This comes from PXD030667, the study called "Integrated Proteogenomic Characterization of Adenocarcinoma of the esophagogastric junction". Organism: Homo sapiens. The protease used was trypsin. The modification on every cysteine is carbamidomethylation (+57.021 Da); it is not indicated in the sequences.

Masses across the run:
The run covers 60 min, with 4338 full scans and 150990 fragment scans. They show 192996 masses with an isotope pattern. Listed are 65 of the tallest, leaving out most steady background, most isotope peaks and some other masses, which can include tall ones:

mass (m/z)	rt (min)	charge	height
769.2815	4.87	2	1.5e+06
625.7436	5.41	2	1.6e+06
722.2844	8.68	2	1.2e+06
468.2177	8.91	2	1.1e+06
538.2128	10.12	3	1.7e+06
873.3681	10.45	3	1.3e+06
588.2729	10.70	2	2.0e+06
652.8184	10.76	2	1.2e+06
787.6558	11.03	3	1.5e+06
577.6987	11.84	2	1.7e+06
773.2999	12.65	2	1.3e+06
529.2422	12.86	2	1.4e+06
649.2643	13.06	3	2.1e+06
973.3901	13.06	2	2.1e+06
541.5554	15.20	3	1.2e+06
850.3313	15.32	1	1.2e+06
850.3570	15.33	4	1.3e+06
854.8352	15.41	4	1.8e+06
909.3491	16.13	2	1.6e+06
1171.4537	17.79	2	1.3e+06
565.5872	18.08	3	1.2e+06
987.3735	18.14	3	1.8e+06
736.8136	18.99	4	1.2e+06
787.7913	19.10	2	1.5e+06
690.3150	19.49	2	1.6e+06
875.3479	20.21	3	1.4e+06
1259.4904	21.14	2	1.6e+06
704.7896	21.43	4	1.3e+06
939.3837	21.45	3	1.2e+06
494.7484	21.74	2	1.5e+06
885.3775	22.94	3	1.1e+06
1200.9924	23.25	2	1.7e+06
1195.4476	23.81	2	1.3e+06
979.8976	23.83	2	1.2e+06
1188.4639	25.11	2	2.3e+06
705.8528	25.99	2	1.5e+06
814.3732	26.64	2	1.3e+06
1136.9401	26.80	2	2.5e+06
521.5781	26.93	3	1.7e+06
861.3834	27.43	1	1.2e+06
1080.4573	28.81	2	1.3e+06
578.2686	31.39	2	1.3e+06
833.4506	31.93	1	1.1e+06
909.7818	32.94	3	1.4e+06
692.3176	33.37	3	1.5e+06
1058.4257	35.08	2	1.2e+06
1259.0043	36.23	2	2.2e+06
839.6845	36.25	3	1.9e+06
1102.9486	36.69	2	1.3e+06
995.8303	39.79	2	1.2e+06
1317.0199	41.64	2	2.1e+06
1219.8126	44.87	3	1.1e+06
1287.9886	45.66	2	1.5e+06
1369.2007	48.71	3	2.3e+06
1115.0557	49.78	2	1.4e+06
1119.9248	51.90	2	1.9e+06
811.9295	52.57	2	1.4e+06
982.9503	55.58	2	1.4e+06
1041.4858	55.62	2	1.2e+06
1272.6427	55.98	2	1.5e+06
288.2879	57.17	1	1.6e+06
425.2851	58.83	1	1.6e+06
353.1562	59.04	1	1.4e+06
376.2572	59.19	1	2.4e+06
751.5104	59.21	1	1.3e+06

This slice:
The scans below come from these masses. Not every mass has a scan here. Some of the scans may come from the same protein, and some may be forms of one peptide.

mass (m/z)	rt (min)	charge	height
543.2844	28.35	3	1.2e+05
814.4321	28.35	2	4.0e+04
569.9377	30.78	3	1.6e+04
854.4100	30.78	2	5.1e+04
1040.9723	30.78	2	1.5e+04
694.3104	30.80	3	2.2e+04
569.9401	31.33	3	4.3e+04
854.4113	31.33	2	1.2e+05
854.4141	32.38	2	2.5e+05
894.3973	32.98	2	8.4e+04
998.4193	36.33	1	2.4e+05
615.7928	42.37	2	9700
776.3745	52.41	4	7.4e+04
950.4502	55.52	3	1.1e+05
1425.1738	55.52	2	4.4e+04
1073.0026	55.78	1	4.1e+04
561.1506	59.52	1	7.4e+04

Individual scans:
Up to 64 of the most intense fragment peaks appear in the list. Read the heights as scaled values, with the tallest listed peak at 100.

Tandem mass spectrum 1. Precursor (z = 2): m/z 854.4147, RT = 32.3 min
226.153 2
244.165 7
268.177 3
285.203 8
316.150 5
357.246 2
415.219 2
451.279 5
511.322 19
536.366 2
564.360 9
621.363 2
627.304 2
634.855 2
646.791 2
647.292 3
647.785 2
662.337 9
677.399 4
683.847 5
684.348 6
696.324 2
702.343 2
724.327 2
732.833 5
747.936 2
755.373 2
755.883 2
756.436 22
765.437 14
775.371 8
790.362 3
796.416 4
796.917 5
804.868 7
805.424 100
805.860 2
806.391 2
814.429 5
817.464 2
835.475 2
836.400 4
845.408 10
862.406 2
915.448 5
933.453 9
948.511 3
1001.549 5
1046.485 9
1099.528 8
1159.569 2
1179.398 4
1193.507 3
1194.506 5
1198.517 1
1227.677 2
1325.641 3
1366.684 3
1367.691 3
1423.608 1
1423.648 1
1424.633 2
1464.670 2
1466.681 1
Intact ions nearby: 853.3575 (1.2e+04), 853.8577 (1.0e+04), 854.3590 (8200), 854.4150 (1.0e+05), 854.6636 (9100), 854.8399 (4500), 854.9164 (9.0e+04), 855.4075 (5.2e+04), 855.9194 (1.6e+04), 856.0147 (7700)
Peak identities: y2 244.17, y3 357.25, y5 511.32, y7 775.37, y8 862.41, y10 1046.49, y11 1159.57, y13 1423.61, y14++ 790.36, b2 285.20, b5 662.34, b8 933.45, b11++ 647.79, b13 1464.67, b13++ 732.83, y2-H2O 226.15, y7-H3PO4 677.40, y10-H3PO4 948.51, y13-H3PO4 1325.64, b2-NH3 268.18, b4-H3PO4 451.28, b5-H3PO4 564.36, b8-H3PO4 835.48, b8-H2O 915.45, b10-H3PO4 1099.53, b12-H3PO4++ 627.30, b13-H3PO4 1366.68, b13-H3PO4++ 683.85, b13-NH3++ 724.33, precursor-H3PO4++ 805.42, precursor-H2O++ 845.41, b13-H3PO4++ 13C 684.35, b13-H3PO4 13C 1367.69
Proposed peptides:
1) KRPS[Phospho]LPSSPS[Phospho]PGLPK (prob. 99%)

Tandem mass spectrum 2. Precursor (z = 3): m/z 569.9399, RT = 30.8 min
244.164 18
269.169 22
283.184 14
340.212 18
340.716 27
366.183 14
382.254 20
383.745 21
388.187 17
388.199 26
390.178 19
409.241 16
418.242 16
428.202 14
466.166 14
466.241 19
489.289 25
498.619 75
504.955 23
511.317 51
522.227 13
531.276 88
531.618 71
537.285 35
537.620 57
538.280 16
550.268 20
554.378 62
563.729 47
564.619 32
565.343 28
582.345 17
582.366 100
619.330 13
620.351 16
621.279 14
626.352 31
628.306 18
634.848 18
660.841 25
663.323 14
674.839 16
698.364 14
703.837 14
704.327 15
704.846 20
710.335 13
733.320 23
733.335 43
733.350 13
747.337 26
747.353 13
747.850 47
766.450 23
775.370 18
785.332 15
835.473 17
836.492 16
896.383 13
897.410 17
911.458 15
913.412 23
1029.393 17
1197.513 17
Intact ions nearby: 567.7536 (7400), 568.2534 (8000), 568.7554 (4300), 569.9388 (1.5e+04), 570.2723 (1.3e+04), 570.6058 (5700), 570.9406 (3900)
The same neutral mass as scan 1, at another charge, but 2 min earlier. A modification may sit on another residue here, which would move the fragments between the two sites. Recurring here: scan 1's y2, y5 and y7.
Peak identities: y2 244.16, y5 511.32, y7 775.37, y7++ 388.19, y9 1029.39, y10++ 563.73, b3 382.25, b5 582.37, b6++ 340.21, b7 766.45, b10 1197.51, y13-H3PO4++ 663.32, b5-NH3 565.34, b8-H3PO4 835.47, b8-H3PO4++ 418.24, b10-H3PO4++ 550.27, precursor-H3PO4+++ 537.29, precursor-H3PO4+++ 13C 537.62
Proposed peptides:
1) KRPSLPSS[Phospho]PS[Phospho]PGLPK (prob. 98%)

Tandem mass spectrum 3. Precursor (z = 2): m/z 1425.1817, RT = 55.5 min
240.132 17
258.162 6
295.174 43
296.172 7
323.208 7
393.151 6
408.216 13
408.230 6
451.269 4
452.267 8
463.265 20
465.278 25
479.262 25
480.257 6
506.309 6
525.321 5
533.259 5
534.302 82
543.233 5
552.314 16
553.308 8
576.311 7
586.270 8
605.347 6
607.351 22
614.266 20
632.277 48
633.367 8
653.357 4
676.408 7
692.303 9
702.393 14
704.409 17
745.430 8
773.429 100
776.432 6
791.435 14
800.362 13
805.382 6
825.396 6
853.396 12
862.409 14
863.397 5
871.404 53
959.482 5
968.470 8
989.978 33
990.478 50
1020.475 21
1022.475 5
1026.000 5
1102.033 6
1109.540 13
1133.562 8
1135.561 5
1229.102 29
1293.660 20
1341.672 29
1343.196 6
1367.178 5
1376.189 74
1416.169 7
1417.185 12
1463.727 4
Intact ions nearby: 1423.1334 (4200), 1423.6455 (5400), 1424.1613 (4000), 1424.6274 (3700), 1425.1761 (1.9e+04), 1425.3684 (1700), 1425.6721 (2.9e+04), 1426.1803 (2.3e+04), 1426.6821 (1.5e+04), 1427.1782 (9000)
Peak identities: y5 692.30, y6 805.38, y7 862.41, y9 1020.48, y10 1133.56, y14 1463.73, y19++ 989.98, y22++ 1109.54, y25++ 1229.10, y27++ 1341.67, b3 393.15, b6 632.28, b8 800.36, b9 871.40, b10 968.47, b3-H3PO4 295.17, b5-H3PO4 463.27, b5-H2O 543.23, b6-H3PO4 534.30, b6-H2O 614.27, b8-H3PO4 702.39, b9-H3PO4 773.43, b9-H2O 853.40, precursor-H3PO4++ 1376.19, precursor-H2O++ 1416.17, int(PAA) 240.13, int(PKP) 323.21, int(PKPAA) 465.28, int(PAAPAA) 479.26, y19++ 13C 990.48
Proposed peptides:
1) S[Phospho]PKPAAPAAPPFSSSSGVLGTGLCELDR (prob. 90%)

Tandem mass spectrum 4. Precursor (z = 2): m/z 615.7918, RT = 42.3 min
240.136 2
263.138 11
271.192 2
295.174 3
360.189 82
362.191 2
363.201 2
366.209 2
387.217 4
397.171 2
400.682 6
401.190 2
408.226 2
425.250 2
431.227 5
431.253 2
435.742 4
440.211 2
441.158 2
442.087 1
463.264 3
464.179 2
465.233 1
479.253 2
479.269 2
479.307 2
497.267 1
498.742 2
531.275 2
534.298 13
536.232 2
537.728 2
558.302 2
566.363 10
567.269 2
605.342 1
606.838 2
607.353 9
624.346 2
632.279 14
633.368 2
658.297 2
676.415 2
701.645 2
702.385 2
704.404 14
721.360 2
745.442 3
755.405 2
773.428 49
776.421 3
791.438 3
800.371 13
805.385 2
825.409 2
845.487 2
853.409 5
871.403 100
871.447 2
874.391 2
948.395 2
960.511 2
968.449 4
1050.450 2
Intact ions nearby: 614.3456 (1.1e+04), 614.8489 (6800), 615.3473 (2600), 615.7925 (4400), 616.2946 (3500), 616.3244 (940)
Against scan 3, the neutral mass is about 1618.78 Da lighter. Shared peaks include that scan's b6, b8, b9 and b10.
Peak identities: y2 263.14, y3 360.19, y4 431.23, b6 632.28, b8 800.37, b8++ 400.68, b9 871.40, b10 968.45, b3-H3PO4 295.17, b5-H3PO4 463.26, b6-H3PO4 534.30, b8-H3PO4 702.39, b9-H3PO4 773.43, b9-H3PO4++ 387.22, b10-H3PO4++ 435.74
Proposed peptides:
1) S[Phospho]PKPAAPAAPPF (prob. 99%)

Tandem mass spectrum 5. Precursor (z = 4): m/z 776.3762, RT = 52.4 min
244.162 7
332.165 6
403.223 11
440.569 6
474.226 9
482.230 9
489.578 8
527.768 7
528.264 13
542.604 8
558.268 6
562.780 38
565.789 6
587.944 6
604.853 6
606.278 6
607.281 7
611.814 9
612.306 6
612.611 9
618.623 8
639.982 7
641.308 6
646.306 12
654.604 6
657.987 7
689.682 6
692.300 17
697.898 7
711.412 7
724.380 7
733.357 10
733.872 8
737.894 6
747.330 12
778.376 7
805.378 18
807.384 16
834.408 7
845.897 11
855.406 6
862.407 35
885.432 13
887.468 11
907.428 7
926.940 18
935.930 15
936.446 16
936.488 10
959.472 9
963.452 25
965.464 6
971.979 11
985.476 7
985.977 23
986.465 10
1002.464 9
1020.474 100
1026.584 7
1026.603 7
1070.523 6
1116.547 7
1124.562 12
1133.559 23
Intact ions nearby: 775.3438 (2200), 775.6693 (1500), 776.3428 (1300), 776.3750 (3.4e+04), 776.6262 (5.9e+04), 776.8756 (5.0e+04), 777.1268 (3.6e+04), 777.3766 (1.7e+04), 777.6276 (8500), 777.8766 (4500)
Compared with scan 3, the neutral mass is about 253.13 Da heavier. Shared peaks include scan 3's y5, y6, y7, y9 and y10.
Peak identities: y3 403.22, y5 692.30, y6 805.38, y7 862.41, y8 963.45, y8++ 482.23, y9 1020.47, y10 1133.56, b5 646.31, b8 885.43, b11 1124.56, b11++ 562.78, b14++ 733.36, b18++ 907.43, b19++ 935.93, b20++ 985.48, b22++ 1070.52, y9-H2O 1002.46, y10-NH3 1116.55, b9-NH3 965.46, b11-H3PO4 1026.58, b17-NH3++ 855.41, b19-H2O++ 926.94, b20-H3PO4++ 936.49
Proposed peptides:
1) PRS[Phospho]PKPAAPAAPPFSSSSGVLGTGLCELDR (prob. 90%)

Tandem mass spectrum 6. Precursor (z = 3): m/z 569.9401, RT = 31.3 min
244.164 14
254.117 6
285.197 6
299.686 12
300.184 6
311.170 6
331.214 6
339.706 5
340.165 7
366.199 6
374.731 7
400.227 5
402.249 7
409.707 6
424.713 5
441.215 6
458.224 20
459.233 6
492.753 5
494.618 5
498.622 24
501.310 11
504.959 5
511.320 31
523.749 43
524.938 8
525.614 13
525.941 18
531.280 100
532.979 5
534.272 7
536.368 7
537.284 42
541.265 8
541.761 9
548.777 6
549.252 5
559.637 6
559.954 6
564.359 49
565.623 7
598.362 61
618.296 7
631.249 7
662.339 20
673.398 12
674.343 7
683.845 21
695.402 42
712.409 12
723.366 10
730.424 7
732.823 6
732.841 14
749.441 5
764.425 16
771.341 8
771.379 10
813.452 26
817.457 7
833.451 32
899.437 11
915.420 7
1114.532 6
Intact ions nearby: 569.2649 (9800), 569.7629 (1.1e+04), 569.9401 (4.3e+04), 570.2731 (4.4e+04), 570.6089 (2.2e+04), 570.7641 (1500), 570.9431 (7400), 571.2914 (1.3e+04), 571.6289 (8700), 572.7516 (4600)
Same neutral mass as scan 1, in a different charge state. A modification may sit on another residue here, which would move the fragments between the two sites. Recurring here: scan 1's b5, b13++, y2 and y5.
Peak identities: y2 244.16, y5 511.32, y6 598.36, y6++ 299.69, y7 695.40, y10++ 523.75, b4 549.25, b5 662.34, b13++ 732.84, y8-H3PO4 764.43, b5-H3PO4 564.36, b6-H3PO4++ 331.21, b7-H3PO4++ 374.73, b8-H3PO4++ 458.22, b13-H3PO4++ 683.85, precursor-H3PO4+++ 537.28
Proposed peptides:
1) KRPS[Phospho]LPSS[Phospho]PSPGLPK (prob. 90%)
2) KRPS[Phospho]LPS[Phospho]SPSPGLPK (prob. 5%)

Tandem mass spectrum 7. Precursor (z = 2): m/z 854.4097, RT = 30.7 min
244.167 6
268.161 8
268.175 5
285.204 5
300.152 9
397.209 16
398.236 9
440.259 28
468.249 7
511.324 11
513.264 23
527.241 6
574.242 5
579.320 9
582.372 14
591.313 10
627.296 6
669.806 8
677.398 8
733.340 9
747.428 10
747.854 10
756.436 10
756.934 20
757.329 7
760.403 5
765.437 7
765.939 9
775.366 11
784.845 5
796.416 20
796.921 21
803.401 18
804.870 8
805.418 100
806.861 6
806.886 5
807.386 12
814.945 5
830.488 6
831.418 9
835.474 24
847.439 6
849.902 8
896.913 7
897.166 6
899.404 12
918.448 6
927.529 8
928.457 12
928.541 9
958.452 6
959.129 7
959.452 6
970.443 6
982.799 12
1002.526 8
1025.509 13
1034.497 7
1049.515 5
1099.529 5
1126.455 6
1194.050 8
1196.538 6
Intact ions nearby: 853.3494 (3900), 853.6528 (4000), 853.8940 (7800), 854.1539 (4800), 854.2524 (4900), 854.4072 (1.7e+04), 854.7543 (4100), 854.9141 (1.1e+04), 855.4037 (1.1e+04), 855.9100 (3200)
Same neutral mass as scan 2, at another charge and at about the same time. Shared peaks include that scan's b5, y2, y5 and y7.
Peak identities: y2 244.17, y5 511.32, y7 775.37, y10 1126.46, b2 285.20, b5 582.37, y7-H3PO4 677.40, b2-NH3 268.18, b8-H3PO4 835.47, b10-H3PO4 1099.53, b12-H3PO4++ 627.30, precursor-H3PO4++ 805.42
Proposed peptides:
1) KRPSLPSS[Phospho]PS[Phospho]PGLPK (prob. 70%)
2) KRPSLPS[Phospho]SPS[Phospho]PGLPK (prob. 20%)

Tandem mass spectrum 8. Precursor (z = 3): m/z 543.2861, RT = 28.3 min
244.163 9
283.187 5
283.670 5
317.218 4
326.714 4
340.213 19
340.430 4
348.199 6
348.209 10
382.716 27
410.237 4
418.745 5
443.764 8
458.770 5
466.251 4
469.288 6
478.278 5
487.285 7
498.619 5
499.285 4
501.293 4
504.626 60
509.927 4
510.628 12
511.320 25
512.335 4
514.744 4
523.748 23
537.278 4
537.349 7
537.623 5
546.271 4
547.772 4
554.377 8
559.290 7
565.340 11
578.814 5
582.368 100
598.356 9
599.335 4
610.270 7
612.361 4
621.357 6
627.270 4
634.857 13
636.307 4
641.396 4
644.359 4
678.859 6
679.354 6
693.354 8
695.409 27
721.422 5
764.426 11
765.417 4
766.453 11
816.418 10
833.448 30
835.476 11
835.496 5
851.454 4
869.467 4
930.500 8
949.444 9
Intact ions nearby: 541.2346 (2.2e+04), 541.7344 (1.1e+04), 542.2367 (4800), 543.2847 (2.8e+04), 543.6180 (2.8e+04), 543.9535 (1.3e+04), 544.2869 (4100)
Compared with scan 2, this peptide measures about 79.96 Da lighter. Shared peaks include scan 2's b5, b6++, b7, y2 and y5. Shifted by that mass, divided by the ion's charge: scan 2's y7 to 695.41, y7++ to 348.21, y9 to 949.44, y10++ to 523.75.
Peak identities: y2 244.16, y5 511.32, y6 598.36, y7 695.41, y7++ 348.21, y9 949.44, y10++ 523.75, b4 469.29, b5 582.37, b6++ 340.21, b7 766.45, b12++ 636.31, y8-H3PO4 764.43, y8-H3PO4++ 382.72, y9-H3PO4 851.45, y10-H2O++ 514.74, b5-NH3 565.34, b8-H3PO4 835.48, a5 554.38, precursor-H3PO4+++ 510.63, precursor-H2O+++ 537.28, precursor-NH3+++ 537.62
Proposed peptides:
1) KRPSLPSS[Phospho]PSPGLPK (prob. 98%)

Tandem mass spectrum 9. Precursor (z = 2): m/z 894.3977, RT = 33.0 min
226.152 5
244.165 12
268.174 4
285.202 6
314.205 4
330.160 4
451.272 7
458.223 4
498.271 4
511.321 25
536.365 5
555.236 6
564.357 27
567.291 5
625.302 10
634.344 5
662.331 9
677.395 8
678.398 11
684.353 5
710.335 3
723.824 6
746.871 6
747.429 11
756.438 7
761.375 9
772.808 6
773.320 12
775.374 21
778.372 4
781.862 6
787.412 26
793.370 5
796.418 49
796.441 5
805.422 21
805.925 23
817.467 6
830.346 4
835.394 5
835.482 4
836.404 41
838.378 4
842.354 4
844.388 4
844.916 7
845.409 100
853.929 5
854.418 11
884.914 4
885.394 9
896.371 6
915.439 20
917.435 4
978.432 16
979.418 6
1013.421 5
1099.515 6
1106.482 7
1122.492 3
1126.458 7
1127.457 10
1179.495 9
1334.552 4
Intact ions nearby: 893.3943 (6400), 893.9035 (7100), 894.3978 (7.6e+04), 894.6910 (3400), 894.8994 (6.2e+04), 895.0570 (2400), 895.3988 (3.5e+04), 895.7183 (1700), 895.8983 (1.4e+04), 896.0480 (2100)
Against scan 1, the neutral mass is about 79.97 Da heavier. Shared peaks include that scan's b2, b5, y2, y5 and y7. Moved by the same mass, divided by the ion's charge: scan 1's b8 to 1013.42, b13++ to 772.81, y10 to 1126.46, y14++ to 830.35.
Peak identities: y2 244.17, y5 511.32, y7 775.37, y10 1126.46, y14++ 830.35, b2 285.20, b5 662.33, b8 1013.42, b13++ 772.81, y2-H2O 226.15, y7-H3PO4 677.40, y8-H3PO4 844.39, b2-NH3 268.17, b4-H3PO4 451.27, b5-H3PO4 564.36, b8-H3PO4 915.44, b8-H3PO4++ 458.22, b10-H3PO4 1179.50, b13-H3PO4++ 723.82, a5 634.34, precursor-H3PO4++ 845.41, precursor-H2O++ 885.39, y10 13C 1127.46
Proposed peptides:
1) KRPS[Phospho]LPSS[Phospho]PS[Phospho]PGLPK (prob. 95%)

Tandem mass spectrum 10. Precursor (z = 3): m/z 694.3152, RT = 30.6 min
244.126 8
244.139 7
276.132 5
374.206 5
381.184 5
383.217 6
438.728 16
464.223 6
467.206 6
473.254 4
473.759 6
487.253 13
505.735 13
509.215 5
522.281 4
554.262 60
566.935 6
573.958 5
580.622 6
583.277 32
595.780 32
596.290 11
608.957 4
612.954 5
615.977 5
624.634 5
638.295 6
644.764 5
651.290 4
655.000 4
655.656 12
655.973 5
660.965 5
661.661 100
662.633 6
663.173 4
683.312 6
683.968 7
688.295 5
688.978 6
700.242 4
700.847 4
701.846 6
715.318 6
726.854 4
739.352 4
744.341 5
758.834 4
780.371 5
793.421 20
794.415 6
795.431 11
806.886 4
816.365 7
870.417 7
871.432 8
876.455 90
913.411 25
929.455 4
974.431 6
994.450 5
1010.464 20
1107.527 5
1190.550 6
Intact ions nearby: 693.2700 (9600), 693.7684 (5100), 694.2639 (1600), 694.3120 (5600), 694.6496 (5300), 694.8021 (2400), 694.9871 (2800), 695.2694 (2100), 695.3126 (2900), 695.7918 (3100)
Peak identities: y2 244.13, y7 816.37, y8 913.41, y9 1010.46, y9++ 505.74, y10 1107.53, y10++ 554.26, y11++ 644.76, b5 583.28, b7 793.42, b8 974.43, y11-H3PO4 1190.55, y11-H3PO4++ 595.78, y13-H3PO4++ 700.85, b8-H3PO4 876.46, b8-H3PO4++ 438.73, b9-H3PO4++ 487.25, b16-H3PO4++ 870.42, precursor-H3PO4+++ 661.66, int(PLT[Phospho]PPP) 683.31
Proposed peptides:
1) ERPAEPLT[Phospho]PPPSYGHQPQ (prob. 90%)

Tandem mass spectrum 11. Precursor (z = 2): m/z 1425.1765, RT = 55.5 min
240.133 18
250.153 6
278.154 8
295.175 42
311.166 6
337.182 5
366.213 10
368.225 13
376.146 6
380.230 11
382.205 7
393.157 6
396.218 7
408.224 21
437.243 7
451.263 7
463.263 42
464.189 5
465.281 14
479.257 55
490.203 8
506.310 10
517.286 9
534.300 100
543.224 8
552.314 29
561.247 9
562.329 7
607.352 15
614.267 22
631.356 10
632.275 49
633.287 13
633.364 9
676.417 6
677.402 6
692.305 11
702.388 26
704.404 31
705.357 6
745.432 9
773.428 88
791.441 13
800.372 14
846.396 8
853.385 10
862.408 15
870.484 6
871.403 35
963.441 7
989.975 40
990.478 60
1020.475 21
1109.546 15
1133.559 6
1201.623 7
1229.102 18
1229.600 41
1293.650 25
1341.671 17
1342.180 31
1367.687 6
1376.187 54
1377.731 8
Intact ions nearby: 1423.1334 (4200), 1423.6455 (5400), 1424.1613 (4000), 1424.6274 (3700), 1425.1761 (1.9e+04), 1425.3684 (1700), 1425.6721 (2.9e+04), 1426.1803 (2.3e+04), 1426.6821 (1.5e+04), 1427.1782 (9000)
The same precursor as scan 3 and at about the same time. The peaks in common include that scan's y5, y7, y9, y10, y19++, y22++, y25++ and y27++.
Peak identities: y5 692.31, y7 862.41, y8 963.44, y9 1020.48, y10 1133.56, y19++ 989.98, y22++ 1109.55, y25++ 1229.10, y27++ 1341.67, b3 393.16, b4 490.20, b5 561.25, b6 632.28, b8 800.37, b9 871.40, b3-H3PO4 295.18, b5-H3PO4 463.26, b5-H2O 543.22, b6-H3PO4 534.30, b6-H2O 614.27, b7-H3PO4 631.36, b8-H3PO4 702.39, b9-H3PO4 773.43, b9-H2O 853.39, b10-H3PO4 870.48, b13-H3PO4 1201.62, precursor-H3PO4++ 1376.19, int(PAA) 240.13, int(PAAPA) 408.22, int(PKPAA) 465.28, int(PAAPAA) 479.26, y19++ 13C 990.48, y25++ 13C 1229.60, y27++ 13C 1342.18
Proposed peptides:
1) S[Phospho]PKPAAPAAPPFSSSSGVLGTGLCELDR (prob. 99%)

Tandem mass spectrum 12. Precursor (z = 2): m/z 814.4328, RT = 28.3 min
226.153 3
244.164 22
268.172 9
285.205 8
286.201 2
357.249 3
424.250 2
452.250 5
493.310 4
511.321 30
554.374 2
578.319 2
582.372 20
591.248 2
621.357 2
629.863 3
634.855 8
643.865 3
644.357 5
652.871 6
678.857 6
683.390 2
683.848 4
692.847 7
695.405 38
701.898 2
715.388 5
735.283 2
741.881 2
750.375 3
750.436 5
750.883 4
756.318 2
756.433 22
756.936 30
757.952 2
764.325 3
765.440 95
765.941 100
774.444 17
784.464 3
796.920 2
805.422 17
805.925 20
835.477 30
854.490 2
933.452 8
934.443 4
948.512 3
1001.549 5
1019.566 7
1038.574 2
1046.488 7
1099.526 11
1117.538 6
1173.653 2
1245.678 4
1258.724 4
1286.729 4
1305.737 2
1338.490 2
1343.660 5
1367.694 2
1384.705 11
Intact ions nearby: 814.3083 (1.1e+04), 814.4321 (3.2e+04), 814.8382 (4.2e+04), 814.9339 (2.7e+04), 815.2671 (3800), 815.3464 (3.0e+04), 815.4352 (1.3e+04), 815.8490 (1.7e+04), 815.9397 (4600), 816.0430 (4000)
The same neutral mass as scan 8, in a different charge state and at about the same time. Shared peaks include scan 8's b5, y2, y5 and y7.
Peak identities: y2 244.16, y3 357.25, y5 511.32, y7 695.41, y10 1046.49, y13 1343.66, y14++ 750.38, b2 285.21, b5 582.37, b8 933.45, b10 1117.54, b13 1384.71, b13++ 692.85, y2-H2O 226.15, y10-H3PO4 948.51, y13-H3PO4 1245.68, y14-NH3++ 741.88, b2-NH3 268.17, b8-H3PO4 835.48, b10-H3PO4 1019.57, b10-H2O 1099.53, b12-H3PO4 1173.65, b13-H3PO4 1286.73, b13-H3PO4++ 643.87, b13-H2O++ 683.85, a5 554.37, precursor-H3PO4++ 765.44, precursor-H2O++ 805.42, precursor-NH3++ 805.93, int(PSPGL) 452.25, y14++ 13C 750.88, precursor-H3PO4++ 13C 765.94
Proposed peptides:
1) KRPSLPSS[Phospho]PSPGLPK (prob. 75%)
2) KRPSLPS[Phospho]SPSPGLPK (prob. 25%)

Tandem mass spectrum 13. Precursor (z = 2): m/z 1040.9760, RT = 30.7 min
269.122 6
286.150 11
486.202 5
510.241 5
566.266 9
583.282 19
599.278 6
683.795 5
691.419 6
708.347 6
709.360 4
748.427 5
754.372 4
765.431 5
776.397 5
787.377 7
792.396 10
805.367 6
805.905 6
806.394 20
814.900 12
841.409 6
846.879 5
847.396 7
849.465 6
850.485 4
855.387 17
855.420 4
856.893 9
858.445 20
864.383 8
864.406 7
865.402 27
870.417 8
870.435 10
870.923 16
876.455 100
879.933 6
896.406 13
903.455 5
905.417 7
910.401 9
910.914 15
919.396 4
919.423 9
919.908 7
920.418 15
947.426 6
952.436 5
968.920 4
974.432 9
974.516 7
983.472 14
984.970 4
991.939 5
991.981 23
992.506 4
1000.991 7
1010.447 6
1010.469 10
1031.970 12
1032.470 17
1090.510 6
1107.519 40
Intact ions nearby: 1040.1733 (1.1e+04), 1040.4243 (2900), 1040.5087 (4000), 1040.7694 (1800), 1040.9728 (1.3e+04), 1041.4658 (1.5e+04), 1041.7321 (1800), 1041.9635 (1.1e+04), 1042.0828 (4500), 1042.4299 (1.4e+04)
Same neutral mass as scan 10, in a different charge state and at about the same time. Recurring here: that scan's b5, b8, y9 and y10.
Peak identities: y5 566.27, y9 1010.47, y10 1107.52, b2 286.15, b5 583.28, b8 974.43, b15++ 855.39, b16++ 919.42, b2-NH3 269.12, b7-NH3 776.40, b8-H3PO4 876.46, b13-H3PO4++ 709.36, b15-H3PO4++ 806.39, b15-NH3++ 846.88, b16-H3PO4++ 870.44, precursor-H3PO4++ 991.98, precursor-H2O++ 1031.97, precursor-NH3++ 1032.47, int(PPPSYG) 599.28
Proposed peptides:
1) ERPAEPLT[Phospho]PPPSYGHQPQ (prob. 85%)
2) anything else (prob. 15%)

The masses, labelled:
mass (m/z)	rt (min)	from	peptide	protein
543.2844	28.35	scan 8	KRPSLPSS[Phospho]PSPGLPK	TGFB1I1
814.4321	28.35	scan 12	KRPSLPSS[Phospho]PSPGLPK (site uncertain)	TGFB1I1
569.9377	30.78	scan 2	KRPSLPSS[Phospho]PS[Phospho]PGLPK	TGFB1I1
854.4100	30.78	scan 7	KRPSLPSS[Phospho]PS[Phospho]PGLPK (site uncertain)	TGFB1I1
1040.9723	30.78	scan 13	ERPAEPLT[Phospho]PPPSYGHQPQ	TGFB1I1
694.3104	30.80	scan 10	ERPAEPLT[Phospho]PPPSYGHQPQ	TGFB1I1
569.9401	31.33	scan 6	KRPS[Phospho]LPSS[Phospho]PSPGLPK (site uncertain)	TGFB1I1
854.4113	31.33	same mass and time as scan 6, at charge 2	KRPS[Phospho]LPSS[Phospho]PSPGLPK (site uncertain)	TGFB1I1
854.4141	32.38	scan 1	KRPS[Phospho]LPSSPS[Phospho]PGLPK	TGFB1I1
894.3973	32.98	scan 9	KRPS[Phospho]LPSS[Phospho]PS[Phospho]PGLPK	TGFB1I1
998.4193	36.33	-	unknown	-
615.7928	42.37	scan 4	S[Phospho]PKPAAPAAPPF	TGFB1I1
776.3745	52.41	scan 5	PRS[Phospho]PKPAAPAAPPFSSSSGVLGTGLCELDR	TGFB1I1
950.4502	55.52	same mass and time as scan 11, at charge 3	S[Phospho]PKPAAPAAPPFSSSSGVLGTGLCELDR	TGFB1I1
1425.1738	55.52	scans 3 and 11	S[Phospho]PKPAAPAAPPFSSSSGVLGTGLCELDR	TGFB1I1
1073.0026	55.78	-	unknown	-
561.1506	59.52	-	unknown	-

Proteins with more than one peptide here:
- Scans 1, 2, 3, 4, 5, 6, 7, 8, 9, 10, 11, 12 and 13: 5 peptides of Transforming growth factor beta-1-induced transcript 1 protein (TGFB1I1, O43294). These scans cover residues 26-43, 66-95 and 134-148 of its 461 residues.